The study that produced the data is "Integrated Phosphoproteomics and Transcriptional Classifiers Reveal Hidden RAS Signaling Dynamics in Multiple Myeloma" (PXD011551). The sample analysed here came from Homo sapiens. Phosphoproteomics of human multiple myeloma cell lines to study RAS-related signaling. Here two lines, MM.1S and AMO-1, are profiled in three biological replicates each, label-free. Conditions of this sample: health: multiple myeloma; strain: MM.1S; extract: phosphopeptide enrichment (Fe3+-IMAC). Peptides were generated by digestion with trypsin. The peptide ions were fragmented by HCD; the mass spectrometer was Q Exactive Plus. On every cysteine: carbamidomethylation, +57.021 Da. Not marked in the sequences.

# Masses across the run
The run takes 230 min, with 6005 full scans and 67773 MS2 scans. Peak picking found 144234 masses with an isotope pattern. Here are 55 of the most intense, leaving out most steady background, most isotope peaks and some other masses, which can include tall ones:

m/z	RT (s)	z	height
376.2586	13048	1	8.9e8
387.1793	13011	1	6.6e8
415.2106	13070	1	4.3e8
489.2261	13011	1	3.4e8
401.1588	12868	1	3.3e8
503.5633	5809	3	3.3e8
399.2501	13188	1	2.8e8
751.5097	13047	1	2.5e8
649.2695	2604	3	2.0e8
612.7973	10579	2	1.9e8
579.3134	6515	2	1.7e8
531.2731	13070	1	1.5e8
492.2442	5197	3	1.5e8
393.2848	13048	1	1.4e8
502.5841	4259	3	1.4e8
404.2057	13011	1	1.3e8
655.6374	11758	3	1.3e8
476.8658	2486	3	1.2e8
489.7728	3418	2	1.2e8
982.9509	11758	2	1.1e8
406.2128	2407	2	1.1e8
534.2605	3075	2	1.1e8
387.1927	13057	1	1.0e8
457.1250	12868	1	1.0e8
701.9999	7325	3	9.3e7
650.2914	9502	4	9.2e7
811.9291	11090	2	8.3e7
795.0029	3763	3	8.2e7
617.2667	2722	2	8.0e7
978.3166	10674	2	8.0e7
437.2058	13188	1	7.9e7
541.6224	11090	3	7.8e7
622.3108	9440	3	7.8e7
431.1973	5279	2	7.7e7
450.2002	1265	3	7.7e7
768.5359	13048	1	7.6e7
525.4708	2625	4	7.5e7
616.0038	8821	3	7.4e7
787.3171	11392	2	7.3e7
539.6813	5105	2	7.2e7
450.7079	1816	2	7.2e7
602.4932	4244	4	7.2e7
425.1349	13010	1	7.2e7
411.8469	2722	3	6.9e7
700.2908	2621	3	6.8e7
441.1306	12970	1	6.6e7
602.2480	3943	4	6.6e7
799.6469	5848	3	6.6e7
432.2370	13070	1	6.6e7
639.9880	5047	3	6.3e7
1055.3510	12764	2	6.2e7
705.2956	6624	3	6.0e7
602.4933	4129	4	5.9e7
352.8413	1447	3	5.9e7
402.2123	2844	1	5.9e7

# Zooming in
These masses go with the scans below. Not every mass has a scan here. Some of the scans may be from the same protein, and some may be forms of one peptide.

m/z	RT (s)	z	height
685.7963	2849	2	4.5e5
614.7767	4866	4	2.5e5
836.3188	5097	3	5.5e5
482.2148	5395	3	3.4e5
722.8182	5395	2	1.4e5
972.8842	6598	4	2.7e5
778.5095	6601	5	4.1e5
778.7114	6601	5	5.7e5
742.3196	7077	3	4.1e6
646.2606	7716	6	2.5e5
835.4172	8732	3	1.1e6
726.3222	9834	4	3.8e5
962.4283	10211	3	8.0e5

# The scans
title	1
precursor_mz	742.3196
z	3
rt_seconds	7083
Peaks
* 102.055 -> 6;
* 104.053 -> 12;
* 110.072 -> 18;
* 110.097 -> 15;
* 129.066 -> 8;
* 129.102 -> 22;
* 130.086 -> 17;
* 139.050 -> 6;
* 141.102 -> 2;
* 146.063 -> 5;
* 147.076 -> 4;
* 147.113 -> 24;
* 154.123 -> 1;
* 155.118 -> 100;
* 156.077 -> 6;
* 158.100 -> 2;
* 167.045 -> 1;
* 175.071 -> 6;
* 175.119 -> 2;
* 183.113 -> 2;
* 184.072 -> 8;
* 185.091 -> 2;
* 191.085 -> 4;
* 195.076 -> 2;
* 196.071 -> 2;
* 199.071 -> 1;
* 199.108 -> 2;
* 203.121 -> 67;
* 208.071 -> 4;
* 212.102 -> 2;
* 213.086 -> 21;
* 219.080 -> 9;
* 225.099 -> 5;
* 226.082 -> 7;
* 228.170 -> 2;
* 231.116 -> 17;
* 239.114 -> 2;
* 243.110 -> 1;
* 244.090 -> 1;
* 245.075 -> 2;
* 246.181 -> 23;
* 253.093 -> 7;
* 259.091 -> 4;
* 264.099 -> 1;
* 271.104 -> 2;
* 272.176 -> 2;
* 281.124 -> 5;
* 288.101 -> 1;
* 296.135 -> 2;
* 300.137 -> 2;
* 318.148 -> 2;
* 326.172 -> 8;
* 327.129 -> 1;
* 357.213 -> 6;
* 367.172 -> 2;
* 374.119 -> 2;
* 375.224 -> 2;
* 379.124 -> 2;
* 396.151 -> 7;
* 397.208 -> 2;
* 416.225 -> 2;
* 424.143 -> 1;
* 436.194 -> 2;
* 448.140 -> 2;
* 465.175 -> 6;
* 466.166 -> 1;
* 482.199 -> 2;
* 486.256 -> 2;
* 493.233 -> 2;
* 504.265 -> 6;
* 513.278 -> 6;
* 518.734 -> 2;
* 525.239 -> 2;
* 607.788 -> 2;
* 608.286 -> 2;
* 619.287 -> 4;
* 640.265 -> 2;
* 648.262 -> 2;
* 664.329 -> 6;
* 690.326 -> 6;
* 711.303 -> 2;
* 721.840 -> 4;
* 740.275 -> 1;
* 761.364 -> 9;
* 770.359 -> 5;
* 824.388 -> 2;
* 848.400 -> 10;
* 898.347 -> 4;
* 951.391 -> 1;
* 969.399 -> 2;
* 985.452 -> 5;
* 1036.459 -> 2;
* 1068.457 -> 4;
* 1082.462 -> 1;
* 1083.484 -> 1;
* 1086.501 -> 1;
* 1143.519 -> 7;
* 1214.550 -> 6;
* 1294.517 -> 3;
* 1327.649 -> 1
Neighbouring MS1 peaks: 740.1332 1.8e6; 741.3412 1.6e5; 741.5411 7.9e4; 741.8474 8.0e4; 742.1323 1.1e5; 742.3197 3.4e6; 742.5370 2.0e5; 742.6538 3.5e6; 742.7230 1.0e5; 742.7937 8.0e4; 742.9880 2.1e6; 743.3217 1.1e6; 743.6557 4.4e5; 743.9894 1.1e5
Possible peptides: {"VMSSS(ph)NPDLAGTHSAADEEVK": "55%", "VMSS(ph)SNPDLAGTHSAADEEVK": "35%", "VMS(ph)SSNPDLAGTHSAADEEVK": "5%"}
Too few site-determining ions to place the modification firmly.
Protein: Dedicator of cytokinesis protein 8 (DOCK8, Q8NF50)
Matched peaks, assuming the first:
  102.06 Imm-E
  104.05 Imm-M
  110.07 Imm-H
  129.07 AG internal
  129.10 y(1)-18
  130.09 y(1)-17
  147.08 SS-28 internal
  147.11 y(1)
  175.07 SS internal
  185.09 PD-28 internal
  191.09 MS-28 internal
  203.12 a(2)
  212.10 NP internal
  213.09 PD internal
  219.08 MS internal
  225.10 HS internal
  228.17 y(2)-18
  231.12 b(2)
  239.11 TH internal
  245.08 DE internal
  246.18 y(2)
  259.09 EE internal
  296.14 GTH internal
  300.14 b(3)-18
  318.15 b(3)
  326.17 PDL internal
  327.13 NPD internal
  357.21 y(3)-18
  367.17 AGTH internal
  374.12 DEE internal
  375.22 y(3)
  397.21 PDLA internal
  486.26 y(4)-18
  493.23 y(9)(2+)
  504.27 y(4)
  607.79 y(12)(2+)
  608.29 y(12)(2+) isotope
  619.29 y(5)
  664.33 y(13)(2+)
  690.33 y(6)
  721.84 y(14)(2+)
  761.36 y(7)
  770.36 y(15)(2+)
  848.40 y(8)
  985.45 y(9)
  1086.50 y(10)
  1143.52 y(11)
  1214.55 y(12)
  1327.65 y(13)

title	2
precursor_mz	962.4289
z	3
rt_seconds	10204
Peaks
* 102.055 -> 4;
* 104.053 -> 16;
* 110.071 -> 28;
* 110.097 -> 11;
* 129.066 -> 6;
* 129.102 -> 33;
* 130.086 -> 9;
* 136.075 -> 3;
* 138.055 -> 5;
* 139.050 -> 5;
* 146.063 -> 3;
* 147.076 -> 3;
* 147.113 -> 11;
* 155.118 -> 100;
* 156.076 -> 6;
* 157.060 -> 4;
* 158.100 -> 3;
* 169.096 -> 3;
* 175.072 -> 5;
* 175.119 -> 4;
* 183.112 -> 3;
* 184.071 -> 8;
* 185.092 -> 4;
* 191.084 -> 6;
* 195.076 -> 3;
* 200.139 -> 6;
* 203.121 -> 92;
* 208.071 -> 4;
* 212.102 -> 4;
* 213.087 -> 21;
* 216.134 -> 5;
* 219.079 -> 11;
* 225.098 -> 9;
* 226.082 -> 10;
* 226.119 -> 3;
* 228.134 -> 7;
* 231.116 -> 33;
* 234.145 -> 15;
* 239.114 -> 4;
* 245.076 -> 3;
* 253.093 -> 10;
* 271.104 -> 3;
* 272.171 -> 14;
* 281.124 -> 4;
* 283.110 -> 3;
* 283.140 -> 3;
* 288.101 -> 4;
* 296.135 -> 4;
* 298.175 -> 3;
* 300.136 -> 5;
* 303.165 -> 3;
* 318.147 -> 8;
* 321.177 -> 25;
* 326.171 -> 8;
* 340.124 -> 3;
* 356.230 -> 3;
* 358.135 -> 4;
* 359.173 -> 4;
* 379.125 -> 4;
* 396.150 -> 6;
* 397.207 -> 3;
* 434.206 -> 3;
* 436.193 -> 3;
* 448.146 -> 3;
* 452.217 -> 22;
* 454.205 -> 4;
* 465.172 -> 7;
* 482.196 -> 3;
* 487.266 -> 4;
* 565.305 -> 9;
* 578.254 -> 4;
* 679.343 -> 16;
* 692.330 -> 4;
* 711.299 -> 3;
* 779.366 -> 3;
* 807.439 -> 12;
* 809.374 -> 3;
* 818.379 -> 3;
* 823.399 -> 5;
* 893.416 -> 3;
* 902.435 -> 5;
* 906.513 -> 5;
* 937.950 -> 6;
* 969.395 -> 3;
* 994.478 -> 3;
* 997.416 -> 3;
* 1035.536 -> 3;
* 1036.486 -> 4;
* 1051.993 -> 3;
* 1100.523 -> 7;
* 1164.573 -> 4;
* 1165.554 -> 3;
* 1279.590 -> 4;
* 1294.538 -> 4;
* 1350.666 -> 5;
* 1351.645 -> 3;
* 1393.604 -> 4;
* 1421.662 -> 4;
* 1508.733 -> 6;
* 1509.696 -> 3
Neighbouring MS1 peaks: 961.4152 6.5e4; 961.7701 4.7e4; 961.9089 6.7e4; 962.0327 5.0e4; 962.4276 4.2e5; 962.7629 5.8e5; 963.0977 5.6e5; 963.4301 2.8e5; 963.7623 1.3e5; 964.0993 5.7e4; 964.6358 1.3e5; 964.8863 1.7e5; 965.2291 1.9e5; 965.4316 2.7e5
Possible peptides: {"VMSSS(ph)NPDLAGTHSAADEEVKNIMSSK": "55%", "VMSS(ph)SNPDLAGTHSAADEEVKNIMSSK": "35%", "VMS(ph)SSNPDLAGTHSAADEEVKNIMSSK": "10%"}
Too few site-determining ions to place the modification firmly.
Protein: Dedicator of cytokinesis protein 8 (DOCK8, Q8NF50)
Matched peaks, assuming the first:
  102.06 Imm-E
  104.05 Imm-M
  110.07 Imm-H
  129.07 AG internal
  129.10 y(1)-18
  130.09 y(1)-17
  147.08 SS-28 internal
  147.11 y(1)
  157.06 SS-18 internal
  175.07 SS internal
  185.09 PD-28 internal
  191.08 MS-28 internal
  200.14 NI-28 internal
  203.12 a(2)
  212.10 NP internal
  213.09 PD internal
  216.13 y(2)-18
  219.08 MS internal
  225.10 HS internal
  228.13 NI internal
  231.12 b(2)
  234.15 y(2)
  239.11 TH internal
  245.08 DE internal
  296.14 GTH internal
  300.14 b(3)-18
  303.17 y(3)-18
  318.15 b(3)
  321.18 y(3)
  326.17 PDL internal
  356.23 KNI internal
  359.17 NIM internal
  397.21 PDLA internal
  434.21 y(4)-18
  452.22 y(4)
  487.27 KNIM internal
  565.31 y(5)
  679.34 y(6)
  807.44 y(7)
  823.40 y(15)(2+)
  893.42 y(17)-18(2+)
  902.44 y(17)(2+)
  906.51 y(8)
  937.95 y(18)(2+)
  994.48 y(19)(2+)
  1035.54 y(9)
  1051.99 y(20)(2+)
  1100.52 y(21)(2+)
  1164.57 y(10)
  1279.59 b(13)-98
  1350.67 y(12)
  1393.60 y(26)(2+)
  1508.73 y(14)

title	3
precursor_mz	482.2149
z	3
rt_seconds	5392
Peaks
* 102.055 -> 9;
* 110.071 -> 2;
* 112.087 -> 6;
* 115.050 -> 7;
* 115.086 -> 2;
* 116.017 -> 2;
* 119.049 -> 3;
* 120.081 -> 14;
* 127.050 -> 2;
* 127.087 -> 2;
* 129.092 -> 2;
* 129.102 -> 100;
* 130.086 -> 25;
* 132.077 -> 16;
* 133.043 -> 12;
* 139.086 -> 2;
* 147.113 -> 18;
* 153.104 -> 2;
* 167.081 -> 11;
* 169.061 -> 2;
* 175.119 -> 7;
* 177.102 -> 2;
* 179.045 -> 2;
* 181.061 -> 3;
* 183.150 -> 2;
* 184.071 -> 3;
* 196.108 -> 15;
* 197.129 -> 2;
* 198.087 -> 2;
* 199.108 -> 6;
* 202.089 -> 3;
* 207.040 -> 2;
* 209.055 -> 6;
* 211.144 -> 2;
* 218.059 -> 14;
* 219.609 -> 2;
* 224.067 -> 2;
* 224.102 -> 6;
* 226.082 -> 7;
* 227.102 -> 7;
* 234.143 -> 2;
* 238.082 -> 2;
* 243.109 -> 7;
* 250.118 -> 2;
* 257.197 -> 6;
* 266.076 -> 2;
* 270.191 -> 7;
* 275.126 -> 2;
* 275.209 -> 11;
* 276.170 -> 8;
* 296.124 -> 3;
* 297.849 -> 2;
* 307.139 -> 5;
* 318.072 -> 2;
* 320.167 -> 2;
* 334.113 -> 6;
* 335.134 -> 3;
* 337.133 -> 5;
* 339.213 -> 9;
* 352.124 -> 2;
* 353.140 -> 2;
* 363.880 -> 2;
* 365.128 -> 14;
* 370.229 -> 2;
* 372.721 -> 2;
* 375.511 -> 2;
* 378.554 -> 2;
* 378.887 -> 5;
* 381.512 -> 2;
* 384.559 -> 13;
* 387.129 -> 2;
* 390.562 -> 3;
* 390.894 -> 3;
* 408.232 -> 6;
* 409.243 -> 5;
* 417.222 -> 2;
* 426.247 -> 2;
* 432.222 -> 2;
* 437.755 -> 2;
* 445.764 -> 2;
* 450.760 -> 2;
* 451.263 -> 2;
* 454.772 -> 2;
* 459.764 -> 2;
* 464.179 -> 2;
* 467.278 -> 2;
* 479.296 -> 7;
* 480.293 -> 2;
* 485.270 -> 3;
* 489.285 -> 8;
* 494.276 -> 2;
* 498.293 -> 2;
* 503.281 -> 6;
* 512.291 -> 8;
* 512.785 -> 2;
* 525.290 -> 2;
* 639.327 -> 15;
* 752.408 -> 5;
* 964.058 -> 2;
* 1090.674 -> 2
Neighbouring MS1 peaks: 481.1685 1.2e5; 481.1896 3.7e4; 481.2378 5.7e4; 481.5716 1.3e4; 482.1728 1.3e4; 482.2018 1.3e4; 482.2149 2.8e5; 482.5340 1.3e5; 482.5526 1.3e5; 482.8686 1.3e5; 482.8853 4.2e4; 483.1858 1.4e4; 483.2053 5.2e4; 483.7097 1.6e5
Possible peptides: {"NQGS(ph)PEICGFKK": "99%"}
Protein: Dedicator of cytokinesis protein 8 (DOCK8, Q8NF50)
Matched peaks:
  102.06 Imm-E
  120.08 Imm-F
  129.10 y(1)-18
  130.09 y(1)-17
  133.04 Imm-C(cam)
  147.11 y(1)
  226.08 b(2)-17
  243.11 b(2)
  257.20 y(2)-18
  275.21 y(2)
  320.17 y(5)(2+)
  432.22 y(7)-18(2+)
  479.30 y(4)
  639.33 y(5)
  752.41 y(6)

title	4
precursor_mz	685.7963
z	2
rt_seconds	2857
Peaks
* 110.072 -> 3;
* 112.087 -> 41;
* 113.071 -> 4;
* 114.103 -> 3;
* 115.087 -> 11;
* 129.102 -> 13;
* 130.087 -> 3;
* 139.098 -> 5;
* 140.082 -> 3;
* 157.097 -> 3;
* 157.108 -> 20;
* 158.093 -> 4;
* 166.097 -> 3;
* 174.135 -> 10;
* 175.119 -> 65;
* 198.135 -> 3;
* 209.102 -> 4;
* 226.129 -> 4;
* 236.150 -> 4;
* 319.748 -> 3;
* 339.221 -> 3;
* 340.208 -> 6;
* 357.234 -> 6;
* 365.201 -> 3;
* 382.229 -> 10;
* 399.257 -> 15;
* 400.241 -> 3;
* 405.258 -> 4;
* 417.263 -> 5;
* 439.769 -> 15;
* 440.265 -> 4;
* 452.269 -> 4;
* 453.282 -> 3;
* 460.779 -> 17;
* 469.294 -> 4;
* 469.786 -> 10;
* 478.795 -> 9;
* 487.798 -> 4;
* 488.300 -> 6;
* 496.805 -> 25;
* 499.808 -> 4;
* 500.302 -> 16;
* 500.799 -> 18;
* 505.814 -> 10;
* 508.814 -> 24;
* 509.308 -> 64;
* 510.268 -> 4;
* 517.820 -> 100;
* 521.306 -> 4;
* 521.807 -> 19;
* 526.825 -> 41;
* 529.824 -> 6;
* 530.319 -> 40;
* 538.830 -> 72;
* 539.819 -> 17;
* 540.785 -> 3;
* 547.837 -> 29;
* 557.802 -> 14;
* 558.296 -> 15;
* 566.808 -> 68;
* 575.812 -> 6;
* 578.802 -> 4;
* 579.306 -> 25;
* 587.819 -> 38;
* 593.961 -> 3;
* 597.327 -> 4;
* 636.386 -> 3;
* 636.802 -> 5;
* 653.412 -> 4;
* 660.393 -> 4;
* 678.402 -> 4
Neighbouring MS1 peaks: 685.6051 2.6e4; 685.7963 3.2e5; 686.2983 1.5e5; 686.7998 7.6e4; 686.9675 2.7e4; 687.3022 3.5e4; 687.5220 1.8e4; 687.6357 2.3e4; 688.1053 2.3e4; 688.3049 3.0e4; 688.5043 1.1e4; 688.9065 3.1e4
Possible peptides: no confident match

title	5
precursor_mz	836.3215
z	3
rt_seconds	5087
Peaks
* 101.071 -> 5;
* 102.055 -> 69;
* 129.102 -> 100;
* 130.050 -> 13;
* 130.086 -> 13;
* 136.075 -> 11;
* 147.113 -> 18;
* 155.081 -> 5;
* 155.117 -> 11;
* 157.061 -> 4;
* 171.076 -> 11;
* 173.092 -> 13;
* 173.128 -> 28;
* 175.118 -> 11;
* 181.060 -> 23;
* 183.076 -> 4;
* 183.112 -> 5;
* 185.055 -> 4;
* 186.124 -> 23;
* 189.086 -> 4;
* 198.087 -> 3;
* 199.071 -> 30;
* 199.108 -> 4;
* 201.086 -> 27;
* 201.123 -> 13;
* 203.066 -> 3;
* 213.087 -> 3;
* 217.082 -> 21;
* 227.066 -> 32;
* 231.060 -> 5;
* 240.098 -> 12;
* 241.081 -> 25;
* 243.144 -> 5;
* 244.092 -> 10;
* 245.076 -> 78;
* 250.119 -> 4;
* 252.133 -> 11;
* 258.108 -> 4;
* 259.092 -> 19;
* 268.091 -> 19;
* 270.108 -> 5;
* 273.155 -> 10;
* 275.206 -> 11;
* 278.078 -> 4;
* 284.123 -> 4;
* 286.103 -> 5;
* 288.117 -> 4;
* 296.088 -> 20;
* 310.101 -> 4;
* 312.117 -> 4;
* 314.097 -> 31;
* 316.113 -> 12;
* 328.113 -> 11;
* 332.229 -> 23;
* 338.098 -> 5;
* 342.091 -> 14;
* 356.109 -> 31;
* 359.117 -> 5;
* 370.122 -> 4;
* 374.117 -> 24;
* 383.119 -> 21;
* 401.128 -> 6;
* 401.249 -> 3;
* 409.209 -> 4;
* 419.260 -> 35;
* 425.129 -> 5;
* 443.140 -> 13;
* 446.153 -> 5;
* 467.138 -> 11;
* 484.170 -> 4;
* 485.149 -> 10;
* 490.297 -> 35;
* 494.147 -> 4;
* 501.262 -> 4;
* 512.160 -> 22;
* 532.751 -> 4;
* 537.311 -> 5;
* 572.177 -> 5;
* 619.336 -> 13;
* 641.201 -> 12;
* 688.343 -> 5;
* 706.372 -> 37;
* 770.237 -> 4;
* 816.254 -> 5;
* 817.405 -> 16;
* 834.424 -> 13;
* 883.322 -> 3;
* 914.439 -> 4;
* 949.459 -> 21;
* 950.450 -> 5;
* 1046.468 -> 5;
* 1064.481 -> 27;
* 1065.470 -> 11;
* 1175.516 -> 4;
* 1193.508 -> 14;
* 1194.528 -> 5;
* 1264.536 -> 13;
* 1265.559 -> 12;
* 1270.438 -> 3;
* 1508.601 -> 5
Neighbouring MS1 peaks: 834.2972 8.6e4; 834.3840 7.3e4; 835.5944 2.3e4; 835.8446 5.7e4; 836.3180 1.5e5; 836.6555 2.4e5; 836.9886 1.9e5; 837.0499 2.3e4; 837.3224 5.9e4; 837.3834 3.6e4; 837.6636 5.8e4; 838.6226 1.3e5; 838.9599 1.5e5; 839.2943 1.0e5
Possible peptides: {"LSS(ph)EDEEEDEAEDDQSEASGKK": "80%", "LS(ph)SEDEEEDEAEDDQSEASGKK": "20%"}
Too few site-determining ions to place the modification firmly.
Protein: Neuroguidin (NGDN, Q8NEJ9)
Matched peaks, assuming the first:
  101.07 Imm-Q
  102.06 Imm-E
  129.10 y(1)-18
  130.09 y(1)-17
  147.11 y(1)
  173.13 a(2)
  183.11 b(2)-18
  201.12 b(2)
  270.11 SEA-18 internal
  273.16 SGK internal
  275.21 y(2)
  288.12 SEA internal
  316.11 DEA internal
  332.23 y(3)
  356.11 EDE-18 internal
  359.12 DDQ internal
  374.12 EDE internal
  401.25 y(4)-18
  409.21 y(8)-17(2+)
  419.26 y(4)
  446.15 DDQS internal
  490.30 y(5)
  532.75 y(10)(2+)
  619.34 y(6)
  706.37 y(7)
  817.41 y(8)-17
  834.42 y(8)
  949.46 y(9)
  1046.47 y(10)-18
  1064.48 y(10)
  1175.52 y(11)-18
  1193.51 y(11)

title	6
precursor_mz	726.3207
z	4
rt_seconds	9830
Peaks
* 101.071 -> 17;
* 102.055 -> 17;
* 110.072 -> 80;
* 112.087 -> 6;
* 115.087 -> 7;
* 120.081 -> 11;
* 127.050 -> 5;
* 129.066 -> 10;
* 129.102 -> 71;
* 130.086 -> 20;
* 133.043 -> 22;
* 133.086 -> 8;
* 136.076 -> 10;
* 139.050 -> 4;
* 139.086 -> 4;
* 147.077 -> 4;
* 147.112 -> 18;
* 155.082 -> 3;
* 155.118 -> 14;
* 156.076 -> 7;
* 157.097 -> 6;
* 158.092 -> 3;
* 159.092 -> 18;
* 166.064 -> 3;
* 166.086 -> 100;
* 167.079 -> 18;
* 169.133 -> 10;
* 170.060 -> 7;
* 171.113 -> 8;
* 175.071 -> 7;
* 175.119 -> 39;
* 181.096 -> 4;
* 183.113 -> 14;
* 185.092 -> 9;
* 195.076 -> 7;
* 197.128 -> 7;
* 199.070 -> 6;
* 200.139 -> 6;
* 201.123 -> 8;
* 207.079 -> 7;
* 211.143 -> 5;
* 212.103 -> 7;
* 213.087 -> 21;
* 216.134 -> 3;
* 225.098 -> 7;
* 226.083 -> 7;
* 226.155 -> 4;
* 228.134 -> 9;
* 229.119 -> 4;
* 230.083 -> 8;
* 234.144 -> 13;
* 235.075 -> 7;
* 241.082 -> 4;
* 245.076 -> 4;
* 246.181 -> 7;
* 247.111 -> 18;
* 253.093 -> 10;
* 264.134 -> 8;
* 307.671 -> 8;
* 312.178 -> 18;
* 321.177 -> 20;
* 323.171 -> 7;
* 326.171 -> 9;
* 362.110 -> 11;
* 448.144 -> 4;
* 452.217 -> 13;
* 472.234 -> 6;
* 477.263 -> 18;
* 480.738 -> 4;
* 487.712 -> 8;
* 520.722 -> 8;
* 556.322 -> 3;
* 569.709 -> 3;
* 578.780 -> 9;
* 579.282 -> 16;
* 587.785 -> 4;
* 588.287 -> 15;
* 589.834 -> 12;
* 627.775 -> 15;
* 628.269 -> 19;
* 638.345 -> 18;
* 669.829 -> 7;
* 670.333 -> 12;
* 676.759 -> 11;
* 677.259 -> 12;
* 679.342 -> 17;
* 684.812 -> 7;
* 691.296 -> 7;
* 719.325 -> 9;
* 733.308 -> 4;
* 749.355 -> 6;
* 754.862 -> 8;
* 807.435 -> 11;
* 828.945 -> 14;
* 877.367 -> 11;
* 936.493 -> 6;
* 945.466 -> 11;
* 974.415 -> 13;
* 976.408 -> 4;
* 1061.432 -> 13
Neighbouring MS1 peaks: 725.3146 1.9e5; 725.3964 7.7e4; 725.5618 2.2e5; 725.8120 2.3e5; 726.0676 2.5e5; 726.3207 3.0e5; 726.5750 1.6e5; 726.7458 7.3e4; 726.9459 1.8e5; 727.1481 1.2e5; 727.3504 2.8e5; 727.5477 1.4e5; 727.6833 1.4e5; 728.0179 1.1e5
Possible peptides: {"VM(ox)S(ph)SSNPDLAGTHSAADEEVKNIMSSK at M+1": "25%", "VM(ox)SS(ph)SNPDLAGTHSAADEEVKNIMSSK at M+1": "25%", "VM(ox)SSS(ph)NPDLAGTHSAADEEVKNIMSSK at M+1": "25%", "VM(ox)SSSNPDLAGT(ph)HSAADEEVKNIMSSK at M+1": "5%"}
Too few site-determining ions to place the modification firmly.
Protein: Dedicator of cytokinesis protein 8 (DOCK8, Q8NF50), if the peptide is right
Matched peaks, assuming the first:
  102.06 Imm-E
  110.07 Imm-H
  129.10 y(1)-18
  130.09 y(1)-17
  147.11 y(1)
  183.11 b(2)-64
  216.13 y(2)-18
  234.14 y(2)
  247.11 b(2)
  321.18 y(3)
  452.22 y(4)
  679.34 y(6)
  754.86 y(14)(2+)
  807.44 y(7)

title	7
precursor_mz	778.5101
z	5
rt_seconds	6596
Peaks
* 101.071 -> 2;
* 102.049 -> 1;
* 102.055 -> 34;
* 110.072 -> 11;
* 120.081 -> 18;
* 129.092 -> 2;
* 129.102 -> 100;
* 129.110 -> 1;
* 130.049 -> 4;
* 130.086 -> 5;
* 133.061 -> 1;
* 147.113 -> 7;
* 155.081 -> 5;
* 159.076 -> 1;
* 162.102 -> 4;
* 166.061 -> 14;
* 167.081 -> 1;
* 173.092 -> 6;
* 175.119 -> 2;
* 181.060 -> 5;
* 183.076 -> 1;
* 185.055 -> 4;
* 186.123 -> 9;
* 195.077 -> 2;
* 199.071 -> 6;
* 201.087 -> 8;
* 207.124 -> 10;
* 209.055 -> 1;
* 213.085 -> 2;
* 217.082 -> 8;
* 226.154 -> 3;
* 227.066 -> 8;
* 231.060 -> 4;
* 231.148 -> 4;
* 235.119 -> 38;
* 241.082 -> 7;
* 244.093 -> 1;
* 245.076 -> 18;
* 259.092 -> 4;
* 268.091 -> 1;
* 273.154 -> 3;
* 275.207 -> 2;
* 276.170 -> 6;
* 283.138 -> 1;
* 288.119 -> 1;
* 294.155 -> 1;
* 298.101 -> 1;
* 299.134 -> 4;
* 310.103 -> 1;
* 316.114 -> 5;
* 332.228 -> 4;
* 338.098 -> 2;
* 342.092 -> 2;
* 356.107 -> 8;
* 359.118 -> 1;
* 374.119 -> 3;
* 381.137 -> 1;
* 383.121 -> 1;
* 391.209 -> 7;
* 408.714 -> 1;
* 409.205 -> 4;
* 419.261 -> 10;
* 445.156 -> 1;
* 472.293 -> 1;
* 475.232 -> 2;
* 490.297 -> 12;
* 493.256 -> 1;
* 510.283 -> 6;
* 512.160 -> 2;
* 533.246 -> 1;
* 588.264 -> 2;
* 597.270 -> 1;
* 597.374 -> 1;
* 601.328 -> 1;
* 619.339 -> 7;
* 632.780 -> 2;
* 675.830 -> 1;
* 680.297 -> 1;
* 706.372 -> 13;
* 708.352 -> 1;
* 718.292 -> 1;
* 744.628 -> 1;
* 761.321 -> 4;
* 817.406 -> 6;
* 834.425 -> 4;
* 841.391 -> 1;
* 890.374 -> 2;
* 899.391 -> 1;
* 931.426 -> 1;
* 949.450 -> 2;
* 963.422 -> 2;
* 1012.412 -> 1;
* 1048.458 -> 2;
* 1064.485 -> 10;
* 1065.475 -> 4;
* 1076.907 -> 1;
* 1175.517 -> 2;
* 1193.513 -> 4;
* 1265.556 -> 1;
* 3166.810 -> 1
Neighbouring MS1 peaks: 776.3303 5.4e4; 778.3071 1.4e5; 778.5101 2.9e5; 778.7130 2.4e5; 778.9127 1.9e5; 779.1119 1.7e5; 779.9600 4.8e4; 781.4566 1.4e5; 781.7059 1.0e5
Possible peptides: {"FKPHPS(ph)NM(ox)MSKLS(ph)SEDEEEDEAEDDQSEASGKK at M+1": "15%", "FKPHPS(ph)NMM(ox)S(ph)KLSSEDEEEDEAEDDQSEASGKK at M+1": "15%", "FKPHPSNM(ox)MS(ph)KLS(ph)SEDEEEDEAEDDQSEASGKK at M+1": "15%", "FKPHPS(ph)NM(ox)MS(ph)KLSSEDEEEDEAEDDQSEASGKK at M+1": "15%"}
Too few site-determining ions to place the modification firmly.
Protein: Neuroguidin (NGDN, Q8NEJ9), if the peptide is right
Matched peaks, assuming the first:
  101.07 Imm-Q
  102.06 Imm-E
  110.07 Imm-H
  120.08 Imm-F
  129.10 y(1)-18
  130.09 y(1)-17
  147.11 y(1)
  273.15 SGK internal
  275.21 y(2)
  276.17 b(2)
  288.12 SEA internal
  298.10 DEA-18 internal
  316.11 DEA internal
  332.23 y(3)
  356.11 EDE-18 internal
  359.12 DDQ internal
  374.12 EDE internal
  408.71 y(8)-18(2+)
  409.21 y(8)-17(2+)
  419.26 y(4)
  445.16 EDEA internal
  472.29 y(5)-18
  475.23 y(9)(2+)
  490.30 y(5)
  493.26 b(4)-17
  510.28 b(4)
  588.26 y(11)-18(2+)
  597.27 y(11)(2+)
  601.33 y(6)-18
  619.34 y(6)
  632.78 y(12)(2+)
  706.37 y(7)
  817.41 y(8)-17
  834.43 y(8)
  890.37 b(15)-98(2+)
  949.45 y(9)
  1012.41 b(17)-98(2+)
  1064.49 y(10)
  1175.52 y(11)-18
  1193.51 y(11)

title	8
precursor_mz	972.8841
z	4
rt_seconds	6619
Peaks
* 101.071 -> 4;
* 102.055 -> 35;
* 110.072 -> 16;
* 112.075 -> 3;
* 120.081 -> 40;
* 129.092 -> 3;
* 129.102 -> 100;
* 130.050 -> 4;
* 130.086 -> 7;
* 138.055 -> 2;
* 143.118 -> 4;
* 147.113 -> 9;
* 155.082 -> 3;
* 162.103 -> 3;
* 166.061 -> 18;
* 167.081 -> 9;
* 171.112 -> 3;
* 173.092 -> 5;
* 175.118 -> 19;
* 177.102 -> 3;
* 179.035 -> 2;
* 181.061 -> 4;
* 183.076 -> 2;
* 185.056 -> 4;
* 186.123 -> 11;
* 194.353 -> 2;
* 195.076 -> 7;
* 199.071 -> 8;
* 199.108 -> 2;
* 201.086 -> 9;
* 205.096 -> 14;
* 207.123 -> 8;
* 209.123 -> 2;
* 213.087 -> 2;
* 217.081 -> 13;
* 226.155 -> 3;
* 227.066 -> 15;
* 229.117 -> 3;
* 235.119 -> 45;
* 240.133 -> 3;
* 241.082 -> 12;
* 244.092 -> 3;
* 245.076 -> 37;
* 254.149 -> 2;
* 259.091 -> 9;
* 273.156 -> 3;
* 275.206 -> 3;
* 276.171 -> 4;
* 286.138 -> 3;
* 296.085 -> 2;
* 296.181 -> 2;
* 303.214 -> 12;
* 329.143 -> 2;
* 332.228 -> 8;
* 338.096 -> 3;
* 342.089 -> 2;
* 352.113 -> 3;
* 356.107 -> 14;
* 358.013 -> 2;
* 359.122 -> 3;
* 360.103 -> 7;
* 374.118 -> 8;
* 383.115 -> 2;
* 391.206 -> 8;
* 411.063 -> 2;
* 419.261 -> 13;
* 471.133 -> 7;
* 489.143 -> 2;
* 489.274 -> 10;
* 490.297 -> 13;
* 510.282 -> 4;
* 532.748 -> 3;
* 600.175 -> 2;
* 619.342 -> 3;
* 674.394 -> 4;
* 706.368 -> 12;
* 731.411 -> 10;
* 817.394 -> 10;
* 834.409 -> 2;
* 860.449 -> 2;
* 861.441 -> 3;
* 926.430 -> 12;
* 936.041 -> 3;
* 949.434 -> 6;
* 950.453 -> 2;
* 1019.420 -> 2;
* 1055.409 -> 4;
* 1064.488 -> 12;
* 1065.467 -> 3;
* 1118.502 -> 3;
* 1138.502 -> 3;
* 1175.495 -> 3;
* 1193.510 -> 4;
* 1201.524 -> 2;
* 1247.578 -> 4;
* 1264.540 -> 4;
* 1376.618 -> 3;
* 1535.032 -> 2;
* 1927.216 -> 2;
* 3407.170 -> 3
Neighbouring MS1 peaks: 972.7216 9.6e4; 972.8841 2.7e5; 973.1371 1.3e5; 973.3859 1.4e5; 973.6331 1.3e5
Possible peptides: {"FKPHPS(ph)NMM(ox)SKLS(ph)SEDEEEDEAEDDQSEASGKK at M+1": "25%", "FKPHPS(ph)NMM(ox)SKLSS(ph)EDEEEDEAEDDQSEASGKK at M+1": "25%", "FKPHPS(ph)NMM(ox)S(ph)KLSSEDEEEDEAEDDQSEASGKK at M+1": "20%"}
Too few site-determining ions to place the modification firmly.
Protein: Neuroguidin (NGDN, Q8NEJ9), if the peptide is right
Matched peaks, assuming the first:
  101.07 Imm-Q
  102.06 Imm-E
  110.07 Imm-H
  120.08 Imm-F
  129.10 y(1)-18
  130.09 y(1)-17
  147.11 y(1)
  273.16 SGK internal
  275.21 y(2)
  276.17 b(2)
  332.23 y(3)
  356.11 EDE-18 internal
  359.12 DDQ internal
  360.10 EDD internal
  374.12 EDE internal
  419.26 y(4)
  490.30 y(5)
  510.28 b(4)
  532.75 y(10)(2+)
  619.34 y(6)
  706.37 y(7)
  817.39 y(8)-17
  1019.42 b(8)
  1064.49 y(10)
  1175.50 y(11)-18
  1193.51 y(11)
  1264.54 y(12)

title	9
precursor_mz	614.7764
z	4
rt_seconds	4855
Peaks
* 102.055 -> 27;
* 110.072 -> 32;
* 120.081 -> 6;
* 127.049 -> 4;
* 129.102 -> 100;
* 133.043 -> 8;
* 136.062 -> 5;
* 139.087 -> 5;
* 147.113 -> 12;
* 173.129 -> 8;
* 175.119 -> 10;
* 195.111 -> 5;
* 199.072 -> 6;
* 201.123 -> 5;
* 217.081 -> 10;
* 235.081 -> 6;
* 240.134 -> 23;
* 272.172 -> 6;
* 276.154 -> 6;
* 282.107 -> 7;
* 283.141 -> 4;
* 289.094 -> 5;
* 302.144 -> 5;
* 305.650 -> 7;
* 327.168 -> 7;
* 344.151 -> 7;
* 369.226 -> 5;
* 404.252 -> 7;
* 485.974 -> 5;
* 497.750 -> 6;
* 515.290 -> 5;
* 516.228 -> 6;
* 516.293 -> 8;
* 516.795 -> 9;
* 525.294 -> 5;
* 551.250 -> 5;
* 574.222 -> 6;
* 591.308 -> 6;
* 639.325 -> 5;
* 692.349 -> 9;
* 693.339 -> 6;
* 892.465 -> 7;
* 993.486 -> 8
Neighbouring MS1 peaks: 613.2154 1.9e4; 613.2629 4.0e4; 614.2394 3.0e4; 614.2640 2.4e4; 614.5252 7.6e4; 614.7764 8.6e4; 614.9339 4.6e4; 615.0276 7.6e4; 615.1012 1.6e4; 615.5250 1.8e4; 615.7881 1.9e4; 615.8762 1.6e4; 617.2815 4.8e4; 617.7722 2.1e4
Possible peptides: {"KSEAGHASS(ph)PDSEVTSLCQKEK at M+1": "65%", "KSEAGHAS(ph)SPDSEVTSLCQKEK at M+1": "15%", "KSEAGHASSPDS(ph)EVTSLCQKEK at M+1": "5%"}
Too few site-determining ions to place the modification firmly.
Protein: Zinc finger CCHC domain-containing protein 8 (ZCCHC8, Q6NZY4)
Matched peaks, assuming the first:
  102.06 Imm-E
  110.07 Imm-H
  129.10 y(1)-18
  133.04 Imm-C(cam)
  147.11 y(1)
  276.15 y(2)
  305.65 b(6)(2+)
  327.17 b(3)-18
  404.25 y(3)
  515.29 y(4)-17
  516.29 y(4)-17 isotope
  574.22 b(11)(2+)
  692.35 y(5)
  892.47 y(7)
  993.49 y(8)

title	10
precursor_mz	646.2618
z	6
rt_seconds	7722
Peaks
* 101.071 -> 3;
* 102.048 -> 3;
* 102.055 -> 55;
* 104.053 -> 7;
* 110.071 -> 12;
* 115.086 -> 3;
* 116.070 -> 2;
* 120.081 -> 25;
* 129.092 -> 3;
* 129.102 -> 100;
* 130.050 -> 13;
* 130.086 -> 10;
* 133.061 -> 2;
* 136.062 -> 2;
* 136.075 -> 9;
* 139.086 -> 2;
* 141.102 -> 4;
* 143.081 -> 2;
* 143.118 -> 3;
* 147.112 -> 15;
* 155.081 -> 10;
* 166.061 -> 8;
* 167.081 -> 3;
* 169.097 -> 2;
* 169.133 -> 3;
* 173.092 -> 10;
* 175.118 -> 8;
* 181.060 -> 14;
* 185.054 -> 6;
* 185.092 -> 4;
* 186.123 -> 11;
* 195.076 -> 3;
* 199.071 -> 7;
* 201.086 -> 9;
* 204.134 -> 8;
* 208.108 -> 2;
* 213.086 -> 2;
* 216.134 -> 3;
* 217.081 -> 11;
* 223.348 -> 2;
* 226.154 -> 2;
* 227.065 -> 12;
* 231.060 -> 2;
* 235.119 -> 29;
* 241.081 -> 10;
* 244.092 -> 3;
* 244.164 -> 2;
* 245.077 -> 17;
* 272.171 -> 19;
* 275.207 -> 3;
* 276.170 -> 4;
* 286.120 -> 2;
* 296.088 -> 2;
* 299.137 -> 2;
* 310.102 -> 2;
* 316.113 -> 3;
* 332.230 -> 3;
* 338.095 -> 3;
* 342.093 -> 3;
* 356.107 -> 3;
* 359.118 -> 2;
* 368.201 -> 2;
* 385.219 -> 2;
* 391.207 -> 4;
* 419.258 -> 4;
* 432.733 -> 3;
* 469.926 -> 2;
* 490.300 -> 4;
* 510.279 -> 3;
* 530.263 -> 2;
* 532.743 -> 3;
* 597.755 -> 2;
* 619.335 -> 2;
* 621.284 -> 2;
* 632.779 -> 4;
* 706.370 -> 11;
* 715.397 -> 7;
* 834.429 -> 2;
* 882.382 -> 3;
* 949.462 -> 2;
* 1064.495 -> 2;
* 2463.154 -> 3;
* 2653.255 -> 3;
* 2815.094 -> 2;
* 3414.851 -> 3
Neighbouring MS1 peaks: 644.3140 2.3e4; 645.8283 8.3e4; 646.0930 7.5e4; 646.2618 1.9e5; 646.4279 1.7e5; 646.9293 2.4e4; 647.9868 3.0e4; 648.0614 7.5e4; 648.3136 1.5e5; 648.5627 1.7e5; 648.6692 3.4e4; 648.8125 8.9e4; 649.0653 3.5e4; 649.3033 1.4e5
Possible peptides: {"FKPHPS(ph)NMMSKLS(ph)SEDEEEDEAEDDQSEASGKK at M+1": "20%", "FKPHPS(ph)NMMS(ph)KLSSEDEEEDEAEDDQSEASGKK at M+1": "15%", "FKPHPSNMMS(ph)KLS(ph)SEDEEEDEAEDDQSEASGKK at M+1": "15%", "FKPHPS(ph)NMMSKLSS(ph)EDEEEDEAEDDQSEASGKK at M+1": "15%"}
Too few site-determining ions to place the modification firmly.
Protein: Neuroguidin (NGDN, Q8NEJ9), if the peptide is right
Matched peaks, assuming the first:
  101.07 Imm-Q
  102.06 Imm-E
  104.05 Imm-M
  110.07 Imm-H
  120.08 Imm-F
  129.10 y(1)-18
  130.09 y(1)-17
  147.11 y(1)
  275.21 y(2)
  276.17 b(2)
  332.23 y(3)
  419.26 y(4)
  490.30 y(5)
  510.28 b(4)
  532.74 y(10)(2+)
  619.34 y(6)
  632.78 y(12)(2+)
  706.37 y(7)
  834.43 y(8)
  882.38 b(15)-98(2+)
  949.46 y(9)
  1064.50 y(10)

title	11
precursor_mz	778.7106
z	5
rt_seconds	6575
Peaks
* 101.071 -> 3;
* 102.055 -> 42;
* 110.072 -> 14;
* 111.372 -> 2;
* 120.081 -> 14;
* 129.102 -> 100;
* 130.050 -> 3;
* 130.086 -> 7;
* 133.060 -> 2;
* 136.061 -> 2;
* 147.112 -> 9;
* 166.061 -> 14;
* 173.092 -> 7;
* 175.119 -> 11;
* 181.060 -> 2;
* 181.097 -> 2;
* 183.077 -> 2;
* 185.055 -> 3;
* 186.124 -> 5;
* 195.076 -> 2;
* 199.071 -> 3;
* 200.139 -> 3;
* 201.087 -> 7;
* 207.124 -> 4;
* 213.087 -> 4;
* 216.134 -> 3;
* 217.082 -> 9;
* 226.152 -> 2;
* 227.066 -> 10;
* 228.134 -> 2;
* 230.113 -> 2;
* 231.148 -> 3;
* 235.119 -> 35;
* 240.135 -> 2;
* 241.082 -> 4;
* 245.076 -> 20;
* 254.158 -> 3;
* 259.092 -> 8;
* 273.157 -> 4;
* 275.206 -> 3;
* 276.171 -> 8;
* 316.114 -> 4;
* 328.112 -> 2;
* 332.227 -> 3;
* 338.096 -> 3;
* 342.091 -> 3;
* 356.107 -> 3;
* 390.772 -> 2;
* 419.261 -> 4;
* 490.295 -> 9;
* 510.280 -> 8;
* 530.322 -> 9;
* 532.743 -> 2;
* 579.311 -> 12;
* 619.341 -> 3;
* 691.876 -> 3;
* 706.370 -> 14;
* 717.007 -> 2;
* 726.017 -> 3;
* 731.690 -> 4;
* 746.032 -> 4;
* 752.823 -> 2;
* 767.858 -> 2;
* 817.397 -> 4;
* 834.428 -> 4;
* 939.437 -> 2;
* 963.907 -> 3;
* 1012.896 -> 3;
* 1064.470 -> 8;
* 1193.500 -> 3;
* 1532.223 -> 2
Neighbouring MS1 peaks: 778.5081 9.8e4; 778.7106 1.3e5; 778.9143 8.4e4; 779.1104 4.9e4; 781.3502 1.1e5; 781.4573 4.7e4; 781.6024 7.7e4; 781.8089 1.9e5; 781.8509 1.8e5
Possible peptides: {"FKPHPSNMM(ox)S(ph)KLS(ph)SEDEEEDEAEDDQSEASGKK at M+2": "20%", "FKPHPSNMM(ox)S(ph)KLSS(ph)EDEEEDEAEDDQSEASGKK at M+2": "20%", "FKPHPSNMM(ox)SKLS(ph)S(ph)EDEEEDEAEDDQSEASGKK at M+2": "20%", "FKPHPS(ph)NMM(ox)SKLS(ph)SEDEEEDEAEDDQSEASGKK at M+2": "5%"}
Too few site-determining ions to place the modification firmly.
Protein: Neuroguidin (NGDN, Q8NEJ9), if the peptide is right
Matched peaks, assuming the first:
  101.07 Imm-Q
  102.06 Imm-E
  110.07 Imm-H
  120.08 Imm-F
  129.10 y(1)-18
  130.09 y(1)-17
  147.11 y(1)
  273.16 SGK internal
  275.21 y(2)
  276.17 b(2)
  316.11 DEA internal
  332.23 y(3)
  419.26 y(4)
  490.30 y(5)
  510.28 b(4)
  532.74 y(10)(2+)
  619.34 y(6)
  706.37 y(7)
  817.40 y(8)-17
  834.43 y(8)
  939.44 b(8)
  1064.47 y(10)

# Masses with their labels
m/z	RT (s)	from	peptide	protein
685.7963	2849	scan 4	unassigned	-
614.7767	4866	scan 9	KSEAGHASS(ph)PDSEVTSLCQKEK at M+1 (site uncertain)	ZCCHC8
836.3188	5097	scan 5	LSS(ph)EDEEEDEAEDDQSEASGKK (site uncertain)	NGDN
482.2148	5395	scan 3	NQGS(ph)PEICGFKK	DOCK8
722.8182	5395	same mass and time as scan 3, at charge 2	NQGS(ph)PEICGFKK	DOCK8
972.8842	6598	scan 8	FKPHPS(ph)NMM(ox)SKLS(ph)SEDEEEDEAEDDQSEASGKK at M+1 (only a guess)	NGDN, if the peptide is right
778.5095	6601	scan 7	FKPHPS(ph)NM(ox)MSKLS(ph)SEDEEEDEAEDDQSEASGKK at M+1 (only a guess)	NGDN, if the peptide is right
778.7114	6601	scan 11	FKPHPSNMM(ox)S(ph)KLS(ph)SEDEEEDEAEDDQSEASGKK at M+2 (only a guess)	NGDN, if the peptide is right
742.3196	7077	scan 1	VMSSS(ph)NPDLAGTHSAADEEVK (site uncertain)	DOCK8
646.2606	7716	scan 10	FKPHPS(ph)NMMSKLS(ph)SEDEEEDEAEDDQSEASGKK at M+1 (only a guess)	NGDN, if the peptide is right
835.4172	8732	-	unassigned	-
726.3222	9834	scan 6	VM(ox)S(ph)SSNPDLAGTHSAADEEVKNIMSSK at M+1 (only a guess)	DOCK8, if the peptide is right
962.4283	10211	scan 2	VMSSS(ph)NPDLAGTHSAADEEVKNIMSSK (site uncertain)	DOCK8

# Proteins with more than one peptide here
- Scans 1, 2 and 3: 3 peptides of Dedicator of cytokinesis protein 8 (DOCK8, Q8NF50). These scans cover residues 136-147 and 900-926 of its 2099 residues. Scan 6 may belong here too.